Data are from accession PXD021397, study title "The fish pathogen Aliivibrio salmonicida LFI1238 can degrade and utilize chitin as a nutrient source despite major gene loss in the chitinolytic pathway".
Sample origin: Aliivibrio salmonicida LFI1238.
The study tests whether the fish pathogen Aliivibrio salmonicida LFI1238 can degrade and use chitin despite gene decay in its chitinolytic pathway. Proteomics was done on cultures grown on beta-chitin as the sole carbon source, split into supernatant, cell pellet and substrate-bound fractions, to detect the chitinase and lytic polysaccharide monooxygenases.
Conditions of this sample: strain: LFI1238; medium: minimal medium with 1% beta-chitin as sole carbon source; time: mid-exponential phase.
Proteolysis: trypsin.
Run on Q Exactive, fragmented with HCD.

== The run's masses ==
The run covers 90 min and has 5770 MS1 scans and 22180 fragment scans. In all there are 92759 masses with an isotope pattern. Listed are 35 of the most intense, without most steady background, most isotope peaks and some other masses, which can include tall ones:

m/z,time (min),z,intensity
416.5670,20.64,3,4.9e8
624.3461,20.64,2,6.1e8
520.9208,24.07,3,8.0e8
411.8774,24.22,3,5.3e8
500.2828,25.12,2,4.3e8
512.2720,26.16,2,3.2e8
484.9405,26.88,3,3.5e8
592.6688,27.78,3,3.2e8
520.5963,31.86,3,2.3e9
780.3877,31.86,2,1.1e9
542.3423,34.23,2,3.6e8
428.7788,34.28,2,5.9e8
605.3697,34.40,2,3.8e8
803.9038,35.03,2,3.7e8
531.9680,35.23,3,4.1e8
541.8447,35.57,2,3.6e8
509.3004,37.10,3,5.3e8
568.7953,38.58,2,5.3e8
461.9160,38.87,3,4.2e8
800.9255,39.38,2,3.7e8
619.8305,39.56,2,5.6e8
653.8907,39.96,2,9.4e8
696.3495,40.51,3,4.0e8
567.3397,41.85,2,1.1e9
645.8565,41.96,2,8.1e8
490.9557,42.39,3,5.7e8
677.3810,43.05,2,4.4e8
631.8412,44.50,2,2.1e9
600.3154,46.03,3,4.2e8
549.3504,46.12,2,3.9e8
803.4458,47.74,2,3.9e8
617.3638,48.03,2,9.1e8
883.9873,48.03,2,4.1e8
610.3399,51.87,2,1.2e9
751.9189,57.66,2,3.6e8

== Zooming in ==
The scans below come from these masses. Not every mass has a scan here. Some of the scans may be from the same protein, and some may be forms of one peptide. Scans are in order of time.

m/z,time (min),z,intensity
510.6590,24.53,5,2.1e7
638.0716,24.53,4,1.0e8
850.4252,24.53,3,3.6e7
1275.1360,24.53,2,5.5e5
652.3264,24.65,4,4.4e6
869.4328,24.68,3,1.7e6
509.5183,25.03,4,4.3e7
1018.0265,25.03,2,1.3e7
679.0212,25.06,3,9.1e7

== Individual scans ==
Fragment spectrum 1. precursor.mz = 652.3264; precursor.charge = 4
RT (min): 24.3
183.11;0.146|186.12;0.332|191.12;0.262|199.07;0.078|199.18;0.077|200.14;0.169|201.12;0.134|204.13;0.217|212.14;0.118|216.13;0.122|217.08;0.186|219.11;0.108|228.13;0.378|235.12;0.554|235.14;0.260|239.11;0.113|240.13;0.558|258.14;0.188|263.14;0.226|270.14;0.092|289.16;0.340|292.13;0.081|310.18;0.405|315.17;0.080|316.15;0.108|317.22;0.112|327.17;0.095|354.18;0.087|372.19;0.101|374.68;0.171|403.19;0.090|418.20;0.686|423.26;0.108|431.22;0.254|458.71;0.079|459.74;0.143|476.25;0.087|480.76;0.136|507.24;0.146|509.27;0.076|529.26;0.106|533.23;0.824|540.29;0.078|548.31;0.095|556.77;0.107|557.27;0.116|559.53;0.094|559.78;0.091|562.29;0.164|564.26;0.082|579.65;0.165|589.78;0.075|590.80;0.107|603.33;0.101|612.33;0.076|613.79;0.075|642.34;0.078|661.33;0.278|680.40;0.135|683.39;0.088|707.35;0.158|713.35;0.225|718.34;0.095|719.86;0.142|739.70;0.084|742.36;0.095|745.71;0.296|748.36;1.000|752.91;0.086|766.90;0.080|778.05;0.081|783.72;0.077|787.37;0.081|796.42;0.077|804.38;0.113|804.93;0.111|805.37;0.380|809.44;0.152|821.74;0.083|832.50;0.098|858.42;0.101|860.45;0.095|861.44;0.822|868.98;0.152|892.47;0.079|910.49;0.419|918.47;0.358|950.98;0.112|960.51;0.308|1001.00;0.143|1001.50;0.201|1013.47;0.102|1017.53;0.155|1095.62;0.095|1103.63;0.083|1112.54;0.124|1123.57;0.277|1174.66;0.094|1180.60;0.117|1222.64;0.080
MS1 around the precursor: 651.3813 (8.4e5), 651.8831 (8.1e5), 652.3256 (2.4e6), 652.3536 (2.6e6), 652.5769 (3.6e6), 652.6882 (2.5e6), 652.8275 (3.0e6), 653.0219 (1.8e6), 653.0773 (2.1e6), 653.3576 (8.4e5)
Fragment ions: y(3) = 289.16, y(4) = 418.20, y(5) = 533.23, y(6) = 661.33, y(7) = 748.36, y(7)^2+ = 374.68, y(8) = 861.44, y(8)^2+ = 431.22, y(9) = 960.51, y(9)^2+ = 480.76, y(10) = 1123.57, y(10)^2+ = 562.29, y(11) = 1222.64, y(13)^2+ = 719.86, y(17)^2+ = 1001.00, y(18)^3+ = 713.35, y(19)^3+ = 745.71, y(20)^3+ = 783.72, b(3) = 258.14, b(4) = 372.19, b(7) = 707.35, b(7)^2+ = 354.18, b(13)^2+ = 742.36, b(3)-H2O = 240.13, int SI-H2O = 183.11, int ES-H2O = 199.07, int IN-CO = 200.14, int SI = 201.12, int SK = 216.13, int ES = 217.08, int IN = 228.13, int PH = 235.12, int VY-CO = 235.14, int HT = 239.11, int VY = 263.14, int SIN = 315.17, int SEV = 316.15, y(17)^2+ iso1 = 1001.50
First choice: GSINPHTK(+57.02)FESEVYVLSKDEGGR (65%) / GSINPHTKFE(+57.02)SEVYVLSKDEGGR (5%)
These differ only in where the modification sits.
Source protein: Elongation factor Tu (tuf, B6ENS0), if the peptide is right

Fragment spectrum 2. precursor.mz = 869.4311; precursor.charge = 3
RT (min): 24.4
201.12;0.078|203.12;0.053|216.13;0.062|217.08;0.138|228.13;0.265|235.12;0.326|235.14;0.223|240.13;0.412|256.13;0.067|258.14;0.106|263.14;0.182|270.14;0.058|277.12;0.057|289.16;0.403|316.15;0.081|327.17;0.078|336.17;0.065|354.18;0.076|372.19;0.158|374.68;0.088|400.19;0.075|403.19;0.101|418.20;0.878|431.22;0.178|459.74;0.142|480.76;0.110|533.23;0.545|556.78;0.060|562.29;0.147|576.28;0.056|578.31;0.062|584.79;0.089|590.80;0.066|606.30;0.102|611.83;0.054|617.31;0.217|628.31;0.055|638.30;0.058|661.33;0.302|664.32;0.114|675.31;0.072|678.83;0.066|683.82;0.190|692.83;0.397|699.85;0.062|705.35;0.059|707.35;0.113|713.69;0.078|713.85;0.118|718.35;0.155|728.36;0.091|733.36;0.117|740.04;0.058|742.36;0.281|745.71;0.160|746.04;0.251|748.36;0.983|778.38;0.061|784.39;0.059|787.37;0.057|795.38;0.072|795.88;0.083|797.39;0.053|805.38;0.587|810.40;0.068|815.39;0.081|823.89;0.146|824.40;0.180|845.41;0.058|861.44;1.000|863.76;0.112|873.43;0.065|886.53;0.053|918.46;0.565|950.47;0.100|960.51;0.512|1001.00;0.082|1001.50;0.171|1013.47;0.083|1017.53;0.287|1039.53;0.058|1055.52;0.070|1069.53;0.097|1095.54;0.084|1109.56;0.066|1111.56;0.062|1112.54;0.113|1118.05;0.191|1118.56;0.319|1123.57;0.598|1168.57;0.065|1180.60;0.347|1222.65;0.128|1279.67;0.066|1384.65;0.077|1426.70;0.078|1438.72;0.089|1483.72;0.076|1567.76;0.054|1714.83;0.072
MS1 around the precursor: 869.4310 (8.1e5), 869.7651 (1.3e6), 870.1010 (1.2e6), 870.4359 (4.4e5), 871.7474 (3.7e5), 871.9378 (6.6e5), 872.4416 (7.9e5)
Fragment ions: y(3) = 289.16, y(4) = 418.20, y(5) = 533.23, y(6) = 661.33, y(7) = 748.36, y(7)^2+ = 374.68, y(8) = 861.44, y(8)^2+ = 431.22, y(9) = 960.51, y(9)^2+ = 480.76, y(10) = 1123.57, y(10)^2+ = 562.29, y(11) = 1222.65, y(11)^2+ = 611.83, y(13) = 1438.72, y(14) = 1567.76, y(14)^2+ = 784.39, y(15) = 1714.83, y(16)^2+ = 950.47, y(17)^2+ = 1001.00, y(18)^2+ = 1069.53, y(19)^2+ = 1118.05, b(3) = 258.14, b(4) = 372.19, b(6) = 606.30, b(7) = 707.35, b(7)^2+ = 354.18, b(9) = 1039.53, b(10) = 1168.57, b(10)^2+ = 584.79, b(11)^2+ = 628.31, b(12) = 1384.65, b(12)^2+ = 692.83, b(13) = 1483.72, b(13)^2+ = 742.36, b(14)^2+ = 823.89, b(15)^2+ = 873.43, y(4)-H2O = 400.19, b(3)-H2O = 240.13, b(10)-NH3^2+ = 576.28, b(12)-H2O^2+ = 683.82, b(13)-H2O^2+ = 733.36, b(14)-NH3^2+ = 815.39, a(6) = 578.31, prec-NH3^3+ = 863.76, int SI = 201.12, int SK = 216.13, int ES = 217.08, int IN = 228.13, int PH = 235.12, int VY-CO = 235.14, int VY = 263.14, int FE = 277.12, int SEV = 316.15, int PHT = 336.17, int PHTK(+57.02)FE = 797.39, b(14)^2+ iso1 = 824.40, y(17)^2+ iso1 = 1001.50, y(19)^2+ iso1 = 1118.56
First choice: GSINPHTK(+57.02)FESEVYVLSKDEGGR (90%)
Source protein: Elongation factor Tu (tuf, B6ENS0)

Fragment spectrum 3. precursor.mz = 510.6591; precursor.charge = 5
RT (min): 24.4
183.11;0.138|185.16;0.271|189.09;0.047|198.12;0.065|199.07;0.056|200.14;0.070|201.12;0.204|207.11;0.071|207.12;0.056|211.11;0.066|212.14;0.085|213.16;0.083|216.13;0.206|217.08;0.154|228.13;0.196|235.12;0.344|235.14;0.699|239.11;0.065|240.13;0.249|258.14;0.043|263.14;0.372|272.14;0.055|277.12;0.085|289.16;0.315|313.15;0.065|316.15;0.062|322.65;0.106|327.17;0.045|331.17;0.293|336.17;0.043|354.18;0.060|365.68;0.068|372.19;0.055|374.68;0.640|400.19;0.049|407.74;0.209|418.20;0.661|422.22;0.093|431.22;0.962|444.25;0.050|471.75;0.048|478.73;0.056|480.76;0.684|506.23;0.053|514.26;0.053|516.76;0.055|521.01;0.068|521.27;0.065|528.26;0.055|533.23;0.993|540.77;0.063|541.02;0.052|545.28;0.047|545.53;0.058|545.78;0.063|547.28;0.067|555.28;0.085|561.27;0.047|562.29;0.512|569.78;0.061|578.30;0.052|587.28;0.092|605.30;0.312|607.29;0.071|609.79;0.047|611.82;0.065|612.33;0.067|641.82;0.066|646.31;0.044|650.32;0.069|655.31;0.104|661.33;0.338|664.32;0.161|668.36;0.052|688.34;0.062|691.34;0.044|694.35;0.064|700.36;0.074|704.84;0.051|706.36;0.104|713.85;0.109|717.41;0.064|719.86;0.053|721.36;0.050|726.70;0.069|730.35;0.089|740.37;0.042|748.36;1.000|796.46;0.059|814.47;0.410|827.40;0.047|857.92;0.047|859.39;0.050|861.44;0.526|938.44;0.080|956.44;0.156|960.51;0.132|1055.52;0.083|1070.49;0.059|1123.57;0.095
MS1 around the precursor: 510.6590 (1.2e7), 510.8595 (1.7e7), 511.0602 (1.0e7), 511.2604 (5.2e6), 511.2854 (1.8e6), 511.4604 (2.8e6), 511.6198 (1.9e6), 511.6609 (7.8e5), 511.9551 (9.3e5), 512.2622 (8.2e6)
Against scan 2, the neutral mass is about 57.01 Da lighter. Recurring here: scan 2's y(7)^2+, y(8), y(8)^2+, y(9), y(9)^2+, y(10), y(10)^2+ and y(11)^2+. Shifted by that mass, divided by the ion's charge: that scan's b(12)^2+ to 664.32, b(13)^2+ to 713.85.
Fragment ions: y(3) = 289.16, y(4) = 418.20, y(5) = 533.23, y(6) = 661.33, y(6)^2+ = 331.17, y(7) = 748.36, y(7)^2+ = 374.68, y(8) = 861.44, y(8)^2+ = 431.22, y(9) = 960.51, y(9)^2+ = 480.76, y(10) = 1123.57, y(10)^2+ = 562.29, y(11)^2+ = 611.82, y(13)^2+ = 719.86, y(15)^2+ = 857.92, y(18)^3+ = 694.35, y(19)^3+ = 726.70, b(3) = 258.14, b(4) = 372.19, b(7)^2+ = 354.18, b(12)^2+ = 664.32, b(13)^2+ = 713.85, y(3)-NH3 = 272.14, y(4)-H2O = 400.19, y(6)-NH3^2+ = 322.65, y(7)-H2O = 730.35, y(7)-H2O^2+ = 365.68, y(8)-H2O^2+ = 422.22, y(9)-H2O^2+ = 471.75, b(3)-H2O = 240.13, b(10)-H2O^2+ = 547.28, b(12)-H2O^2+ = 655.31, b(13)-H2O^2+ = 704.84, int SI-H2O = 183.11, int VL-CO = 185.16, int ES-CO = 189.09, int SK-H2O = 198.12, int ES-H2O = 199.07, int IN-CO = 200.14, int SI = 201.12, int PH-CO = 207.12, int VL = 213.16, int SK = 216.13, int ES = 217.08, int IN = 228.13, int PH = 235.12, int VY-CO = 235.14, int HT = 239.11, int VY = 263.14, int FE = 277.12, int SEV = 316.15, int PHT = 336.17, int LSKD = 444.25, int PHTKFE = 740.37, y(11)^2+ iso1 = 612.33
First choice: GSINPHTKFESEVYVLSKDEGGR (99%)
Source protein: Elongation factor Tu (tuf, B6ENS0)

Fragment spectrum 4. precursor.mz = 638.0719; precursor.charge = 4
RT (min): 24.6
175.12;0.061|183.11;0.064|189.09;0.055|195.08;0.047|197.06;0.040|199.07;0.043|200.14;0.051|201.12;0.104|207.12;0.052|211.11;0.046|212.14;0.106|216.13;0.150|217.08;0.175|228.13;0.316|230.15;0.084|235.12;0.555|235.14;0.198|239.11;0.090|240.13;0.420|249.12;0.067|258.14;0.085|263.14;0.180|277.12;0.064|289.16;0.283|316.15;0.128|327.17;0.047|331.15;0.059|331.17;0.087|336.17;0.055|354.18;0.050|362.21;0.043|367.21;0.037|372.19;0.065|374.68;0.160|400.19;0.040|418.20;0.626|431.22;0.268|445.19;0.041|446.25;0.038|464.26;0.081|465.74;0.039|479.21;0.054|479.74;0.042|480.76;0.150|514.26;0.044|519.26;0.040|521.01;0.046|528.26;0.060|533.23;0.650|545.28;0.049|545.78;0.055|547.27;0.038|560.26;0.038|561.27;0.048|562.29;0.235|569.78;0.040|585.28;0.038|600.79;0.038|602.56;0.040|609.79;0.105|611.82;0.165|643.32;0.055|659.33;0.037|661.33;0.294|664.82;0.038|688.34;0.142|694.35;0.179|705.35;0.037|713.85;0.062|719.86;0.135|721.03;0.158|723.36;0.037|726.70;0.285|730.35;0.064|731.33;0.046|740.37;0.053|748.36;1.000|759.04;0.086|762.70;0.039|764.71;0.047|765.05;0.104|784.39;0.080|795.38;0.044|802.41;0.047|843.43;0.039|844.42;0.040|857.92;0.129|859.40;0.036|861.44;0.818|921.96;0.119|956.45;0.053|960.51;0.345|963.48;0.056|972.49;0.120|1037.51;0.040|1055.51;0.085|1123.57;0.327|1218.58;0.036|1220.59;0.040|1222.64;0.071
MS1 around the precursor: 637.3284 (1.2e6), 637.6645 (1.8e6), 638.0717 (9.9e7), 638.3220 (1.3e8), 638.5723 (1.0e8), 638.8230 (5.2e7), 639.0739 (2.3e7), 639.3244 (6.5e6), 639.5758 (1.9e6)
The same neutral mass as scan 3, in a different charge state and at about the same time. Shared peaks include that scan's y(9)^2+, y(10), y(10)^2+, y(11)^2+, y(13)^2+, y(15)^2+, y(18)^3+ and y(19)^3+.
Fragment ions: y(1) = 175.12, y(3) = 289.16, y(4) = 418.20, y(5) = 533.23, y(6) = 661.33, y(6)^2+ = 331.17, y(7) = 748.36, y(7)^2+ = 374.68, y(8) = 861.44, y(8)^2+ = 431.22, y(9) = 960.51, y(9)^2+ = 480.76, y(10) = 1123.57, y(10)^2+ = 562.29, y(11) = 1222.64, y(11)^2+ = 611.82, y(13)^2+ = 719.86, y(14)^2+ = 784.39, y(15)^2+ = 857.92, y(16)^2+ = 921.96, y(17)^2+ = 972.49, y(18)^3+ = 694.35, y(19)^3+ = 726.70, y(20)^3+ = 764.71, y(21)^3+ = 802.41, b(3) = 258.14, b(4) = 372.19, b(7)^2+ = 354.18, b(13)^2+ = 713.85, b(14)^2+ = 795.38, y(4)-H2O = 400.19, y(6)-H2O = 643.32, y(7)-H2O = 730.35, y(7)-NH3 = 731.33, y(8)-H2O = 843.43, y(8)-NH3 = 844.42, y(17)-H2O^2+ = 963.48, b(3)-H2O = 240.13, b(10)-H2O^2+ = 547.27, a(3) = 230.15, int SI-H2O = 183.11, int ES-CO = 189.09, int ES-H2O = 199.07, int IN-CO = 200.14, int SI = 201.12, int PH-CO = 207.12, int SK = 216.13, int ES = 217.08, int IN = 228.13, int PH = 235.12, int VY-CO = 235.14, int HT = 239.11, int FE-CO = 249.12, int VY = 263.14, int FE = 277.12, int SEV = 316.15, int PHT = 336.17, int VYV = 362.21, int HTK = 367.21, int ESEV = 445.19, int PHTK = 464.26, int SEVY = 479.21, int PHTKFE = 740.37, y(20)^3+ iso1 = 765.05
First choice: GSINPHTKFESEVYVLSKDEGGR (99%)
Source protein: Elongation factor Tu (tuf, B6ENS0)

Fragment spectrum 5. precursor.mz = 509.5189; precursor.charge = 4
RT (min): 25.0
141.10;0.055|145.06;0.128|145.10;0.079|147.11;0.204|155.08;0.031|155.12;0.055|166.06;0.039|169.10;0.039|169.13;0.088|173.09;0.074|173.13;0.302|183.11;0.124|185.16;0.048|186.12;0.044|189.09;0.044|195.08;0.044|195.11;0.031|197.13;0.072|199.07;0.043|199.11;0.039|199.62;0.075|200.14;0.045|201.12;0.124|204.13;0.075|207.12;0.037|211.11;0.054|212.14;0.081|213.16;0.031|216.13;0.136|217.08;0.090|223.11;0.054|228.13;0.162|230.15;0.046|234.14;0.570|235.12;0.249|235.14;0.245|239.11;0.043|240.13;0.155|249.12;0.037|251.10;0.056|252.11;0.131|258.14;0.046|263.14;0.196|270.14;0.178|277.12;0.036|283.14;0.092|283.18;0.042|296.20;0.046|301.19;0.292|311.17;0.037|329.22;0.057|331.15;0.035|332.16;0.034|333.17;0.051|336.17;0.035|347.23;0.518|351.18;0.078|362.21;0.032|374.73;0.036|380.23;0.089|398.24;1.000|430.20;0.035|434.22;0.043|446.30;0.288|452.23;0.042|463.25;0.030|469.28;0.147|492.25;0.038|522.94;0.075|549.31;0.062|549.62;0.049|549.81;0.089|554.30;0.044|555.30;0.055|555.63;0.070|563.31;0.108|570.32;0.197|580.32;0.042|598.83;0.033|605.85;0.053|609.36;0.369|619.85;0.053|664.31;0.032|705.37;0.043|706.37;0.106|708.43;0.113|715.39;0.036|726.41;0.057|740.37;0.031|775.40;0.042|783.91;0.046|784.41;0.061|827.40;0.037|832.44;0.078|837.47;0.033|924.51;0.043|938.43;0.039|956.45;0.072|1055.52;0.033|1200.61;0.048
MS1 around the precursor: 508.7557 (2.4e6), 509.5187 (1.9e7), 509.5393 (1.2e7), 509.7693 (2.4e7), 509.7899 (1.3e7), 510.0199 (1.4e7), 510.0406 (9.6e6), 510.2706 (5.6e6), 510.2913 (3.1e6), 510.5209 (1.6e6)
Compared with scan 4, the neutral mass is about 514.21 Da lighter. Shared peaks include scan 4's b(3). Shifted by that mass: that scan's y(6) to 147.11 (y(1) here), y(7) to 234.14 (y(2) here), y(8) to 347.23 (y(3) here), y(9) to 446.30 (y(4) here), y(10) to 609.36 (y(5) here).
Fragment ions: y(1) = 147.11, y(2) = 234.14, y(3) = 347.23, y(4) = 446.30, y(5) = 609.36, y(6) = 708.43, y(7) = 837.47, y(8) = 924.51, y(10) = 1200.61, y(12)^2+ = 715.39, y(13)^2+ = 783.91, y(13)^3+ = 522.94, y(14)^2+ = 832.44, y(14)^3+ = 555.30, b(2) = 145.06, b(3) = 258.14, b(12)^2+ = 664.31, y(2)-H2O = 216.13, y(3)-H2O = 329.22, y(12)-H2O^2+ = 706.37, y(13)-NH3^2+ = 775.40, b(3)-H2O = 240.13, a(3) = 230.15, int PHT = 336.17, int VYV = 362.21, int YVLS = 463.25, int PHTKFE = 740.37, y(14)^3+ iso1 = 555.63, y(13)^2+ iso1 = 784.41
First choice: GSINPHTKFESEVYVLSK (99%)
Source protein: Elongation factor Tu (tuf, B6ENS0)
Looks chimeric with: HNVTKPVVSYIAGVTAPPGK (4+, m/z 509.54): y(2) = 204.13, b(2) = 252.11, y(3) = 301.19, b(3) = 351.18, y(4) = 398.24, b(4) = 452.23, y(5) = 469.28, y(6) = 570.32, b(5) = 580.32, y(8) = 726.41

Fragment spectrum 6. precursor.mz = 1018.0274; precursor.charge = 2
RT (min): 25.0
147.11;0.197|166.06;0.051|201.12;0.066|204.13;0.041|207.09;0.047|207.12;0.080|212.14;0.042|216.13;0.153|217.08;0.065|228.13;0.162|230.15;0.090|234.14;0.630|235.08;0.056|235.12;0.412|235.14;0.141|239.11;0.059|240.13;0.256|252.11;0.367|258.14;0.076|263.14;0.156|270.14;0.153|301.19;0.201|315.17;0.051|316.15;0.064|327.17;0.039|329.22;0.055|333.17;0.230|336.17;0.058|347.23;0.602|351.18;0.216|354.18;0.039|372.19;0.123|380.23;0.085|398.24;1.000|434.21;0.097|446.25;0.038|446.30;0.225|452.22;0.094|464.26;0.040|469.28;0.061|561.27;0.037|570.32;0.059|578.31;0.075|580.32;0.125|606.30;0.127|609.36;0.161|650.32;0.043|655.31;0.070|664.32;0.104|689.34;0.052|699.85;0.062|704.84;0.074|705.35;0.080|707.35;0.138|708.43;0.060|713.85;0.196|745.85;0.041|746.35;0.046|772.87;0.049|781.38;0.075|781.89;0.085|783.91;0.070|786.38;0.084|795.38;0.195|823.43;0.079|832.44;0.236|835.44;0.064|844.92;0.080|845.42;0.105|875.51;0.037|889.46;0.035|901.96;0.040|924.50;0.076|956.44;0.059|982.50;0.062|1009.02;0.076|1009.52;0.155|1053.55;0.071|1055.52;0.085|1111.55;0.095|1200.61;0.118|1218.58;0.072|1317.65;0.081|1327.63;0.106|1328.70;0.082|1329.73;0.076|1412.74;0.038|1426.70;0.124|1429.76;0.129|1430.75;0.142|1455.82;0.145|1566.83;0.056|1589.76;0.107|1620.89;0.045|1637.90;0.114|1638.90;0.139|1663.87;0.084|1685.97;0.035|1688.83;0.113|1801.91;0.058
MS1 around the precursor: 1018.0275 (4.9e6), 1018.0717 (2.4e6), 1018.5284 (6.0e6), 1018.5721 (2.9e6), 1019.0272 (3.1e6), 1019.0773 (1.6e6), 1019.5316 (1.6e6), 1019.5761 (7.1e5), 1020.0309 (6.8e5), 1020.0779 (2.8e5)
Same neutral mass as scan 5, in a different charge state and at about the same time. Recurring here: that scan's y(3), y(4), y(5), y(6), y(8), y(10), y(13)^2+ and y(14)^2+.
Fragment ions: y(1) = 147.11, y(2) = 234.14, y(3) = 347.23, y(4) = 446.30, y(5) = 609.36, y(6) = 708.43, y(8) = 924.50, y(9) = 1053.55, y(10) = 1200.61, y(11) = 1328.70, y(12) = 1429.76, y(13) = 1566.83, y(13)^2+ = 783.91, y(14) = 1663.87, y(14)^2+ = 832.44, y(15)^2+ = 889.46, b(3) = 258.14, b(4) = 372.19, b(6) = 606.30, b(7) = 707.35, b(8) = 835.44, b(9) = 982.50, b(10) = 1111.55, b(12) = 1327.63, b(12)^2+ = 664.32, b(13) = 1426.70, b(13)^2+ = 713.85, b(14) = 1589.76, b(14)^2+ = 795.38, b(15) = 1688.83, b(15)^2+ = 844.92, b(16) = 1801.91, y(2)-H2O = 216.13, y(3)-H2O = 329.22, y(14)-H2O^2+ = 823.43, b(3)-H2O = 240.13, b(4)-H2O = 354.18, b(7)-H2O = 689.34, b(12)-H2O^2+ = 655.31, b(13)-H2O^2+ = 704.84, b(14)-H2O^2+ = 786.38, a(3) = 230.15, a(6) = 578.31, prec-H2O^2+ = 1009.02, prec-NH3^2+ = 1009.52, int SI = 201.12, int PH-CO = 207.12, int ES = 217.08, int IN = 228.13, int PH = 235.12, int VY-CO = 235.14, int HT = 239.11, int VY = 263.14, int SIN = 315.17, int SEV = 316.15, int PHT = 336.17, int PHTK = 464.26, b(13)-H2O^2+ iso1 = 705.35, b(15)^2+ iso1 = 845.42, y(12) iso1 = 1430.75
First choice: GSINPHTKFESEVYVLSK (99%)
Source protein: Elongation factor Tu (tuf, B6ENS0)
Looks chimeric with: HNVTKPVVSYIAGVTAPPGK (2+, m/z 1018.07): y(2) = 204.13, b(2) = 252.11, y(3) = 301.19, b(3) = 351.18, y(4) = 398.24, b(4) = 452.22, y(5) = 469.28, y(6) = 570.32, b(5) = 580.32, b(8) = 875.51, y(15) = 1455.82, b(16) = 1637.90

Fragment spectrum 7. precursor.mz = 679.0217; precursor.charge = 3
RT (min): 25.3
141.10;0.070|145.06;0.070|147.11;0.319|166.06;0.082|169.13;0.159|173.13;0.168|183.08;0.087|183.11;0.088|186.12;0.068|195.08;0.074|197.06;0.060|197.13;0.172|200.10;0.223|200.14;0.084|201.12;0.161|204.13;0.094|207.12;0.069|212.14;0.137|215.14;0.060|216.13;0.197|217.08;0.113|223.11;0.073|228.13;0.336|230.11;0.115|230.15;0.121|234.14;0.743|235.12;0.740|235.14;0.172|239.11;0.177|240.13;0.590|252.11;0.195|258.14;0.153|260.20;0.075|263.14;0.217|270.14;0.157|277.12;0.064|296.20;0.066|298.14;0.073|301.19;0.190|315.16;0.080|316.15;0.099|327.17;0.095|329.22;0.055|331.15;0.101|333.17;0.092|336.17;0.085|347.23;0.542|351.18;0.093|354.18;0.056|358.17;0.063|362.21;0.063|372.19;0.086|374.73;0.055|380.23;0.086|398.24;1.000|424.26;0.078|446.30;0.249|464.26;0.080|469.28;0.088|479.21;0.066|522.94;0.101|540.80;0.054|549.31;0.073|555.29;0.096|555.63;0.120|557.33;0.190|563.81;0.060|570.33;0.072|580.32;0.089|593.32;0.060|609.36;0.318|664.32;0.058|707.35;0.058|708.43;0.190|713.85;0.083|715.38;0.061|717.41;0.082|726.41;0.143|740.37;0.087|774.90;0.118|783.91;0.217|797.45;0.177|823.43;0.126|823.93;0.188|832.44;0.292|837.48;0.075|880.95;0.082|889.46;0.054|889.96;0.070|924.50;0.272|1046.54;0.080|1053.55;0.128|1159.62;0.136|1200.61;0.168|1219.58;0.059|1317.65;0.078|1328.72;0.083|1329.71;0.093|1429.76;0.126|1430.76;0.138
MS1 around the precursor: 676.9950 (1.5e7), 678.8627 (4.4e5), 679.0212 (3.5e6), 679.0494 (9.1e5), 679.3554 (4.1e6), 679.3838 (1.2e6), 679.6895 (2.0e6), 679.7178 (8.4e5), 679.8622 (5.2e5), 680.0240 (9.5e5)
Same neutral mass as scan 6, at another charge and at about the same time. Recurring here: that scan's y(8), y(9), y(10), y(11), y(12), y(13)^2+, y(14)^2+ and y(15)^2+.
Fragment ions: y(1) = 147.11, y(2) = 234.14, y(3) = 347.23, y(4) = 446.30, y(5) = 609.36, y(6) = 708.43, y(7) = 837.48, y(8) = 924.50, y(9) = 1053.55, y(10) = 1200.61, y(11) = 1328.72, y(12) = 1429.76, y(12)^2+ = 715.38, y(13)^2+ = 783.91, y(14)^2+ = 832.44, y(15)^2+ = 889.46, b(2) = 145.06, b(3) = 258.14, b(4) = 372.19, b(7) = 707.35, b(7)^2+ = 354.18, b(12)^2+ = 664.32, b(13)^2+ = 713.85, y(2)-H2O = 216.13, y(3)-H2O = 329.22, y(4)-NH3^2+ = 215.14, y(13)-H2O^2+ = 774.90, y(14)-H2O^2+ = 823.43, y(15)-NH3^2+ = 880.95, b(3)-H2O = 240.13, a(3) = 230.15, int SI-CO = 173.13, int SI-H2O = 183.11, int IN-CO = 200.14, int SI = 201.12, int PH-CO = 207.12, int ES = 217.08, int IN = 228.13, int PH = 235.12, int VY-CO = 235.14, int HT = 239.11, int VY = 263.14, int FE = 277.12, int SEV-H2O = 298.14, int SIN = 315.16, int SEV = 316.15, int PHT = 336.17, int VYV = 362.21, int PHTK = 464.26, int SEVY = 479.21, int PHTKFE = 740.37, y(14)-H2O^2+ iso1 = 823.93, y(15)^2+ iso1 = 889.96, y(11) iso1 = 1329.71, y(12) iso1 = 1430.76
First choice: GSINPHTKFESEVYVLSK (99%)
Source protein: Elongation factor Tu (tuf, B6ENS0)
Looks chimeric with: HNVTKPVVSYIAGVTAPPGK (3+, m/z 679.05): y(2) = 204.13, b(2) = 252.11, y(3) = 301.19, b(3) = 351.18, y(4) = 398.24, y(5) = 469.28, y(6) = 570.33, b(5) = 580.32, y(8) = 726.41, y(9) = 797.45

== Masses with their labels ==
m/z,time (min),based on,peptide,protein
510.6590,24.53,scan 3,GSINPHTKFESEVYVLSKDEGGR,tuf
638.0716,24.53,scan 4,GSINPHTKFESEVYVLSKDEGGR,tuf
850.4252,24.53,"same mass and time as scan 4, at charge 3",GSINPHTKFESEVYVLSKDEGGR,tuf
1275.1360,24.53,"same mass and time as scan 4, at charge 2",GSINPHTKFESEVYVLSKDEGGR,tuf
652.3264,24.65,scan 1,GSINPHTK(+57.02)FESEVYVLSKDEGGR (uncertain),"tuf, if the peptide is right"
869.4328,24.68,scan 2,GSINPHTK(+57.02)FESEVYVLSKDEGGR,tuf
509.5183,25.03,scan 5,GSINPHTKFESEVYVLSK,tuf
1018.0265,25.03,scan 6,GSINPHTKFESEVYVLSK,tuf
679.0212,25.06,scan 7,GSINPHTKFESEVYVLSK,tuf

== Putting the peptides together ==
- Scans 2, 3, 4, 5, 6 and 7: 2 peptides of Elongation factor Tu (tuf, B6ENS0). These scans cover residues 297-319 of its 394 residues. Scan 1 may belong here too.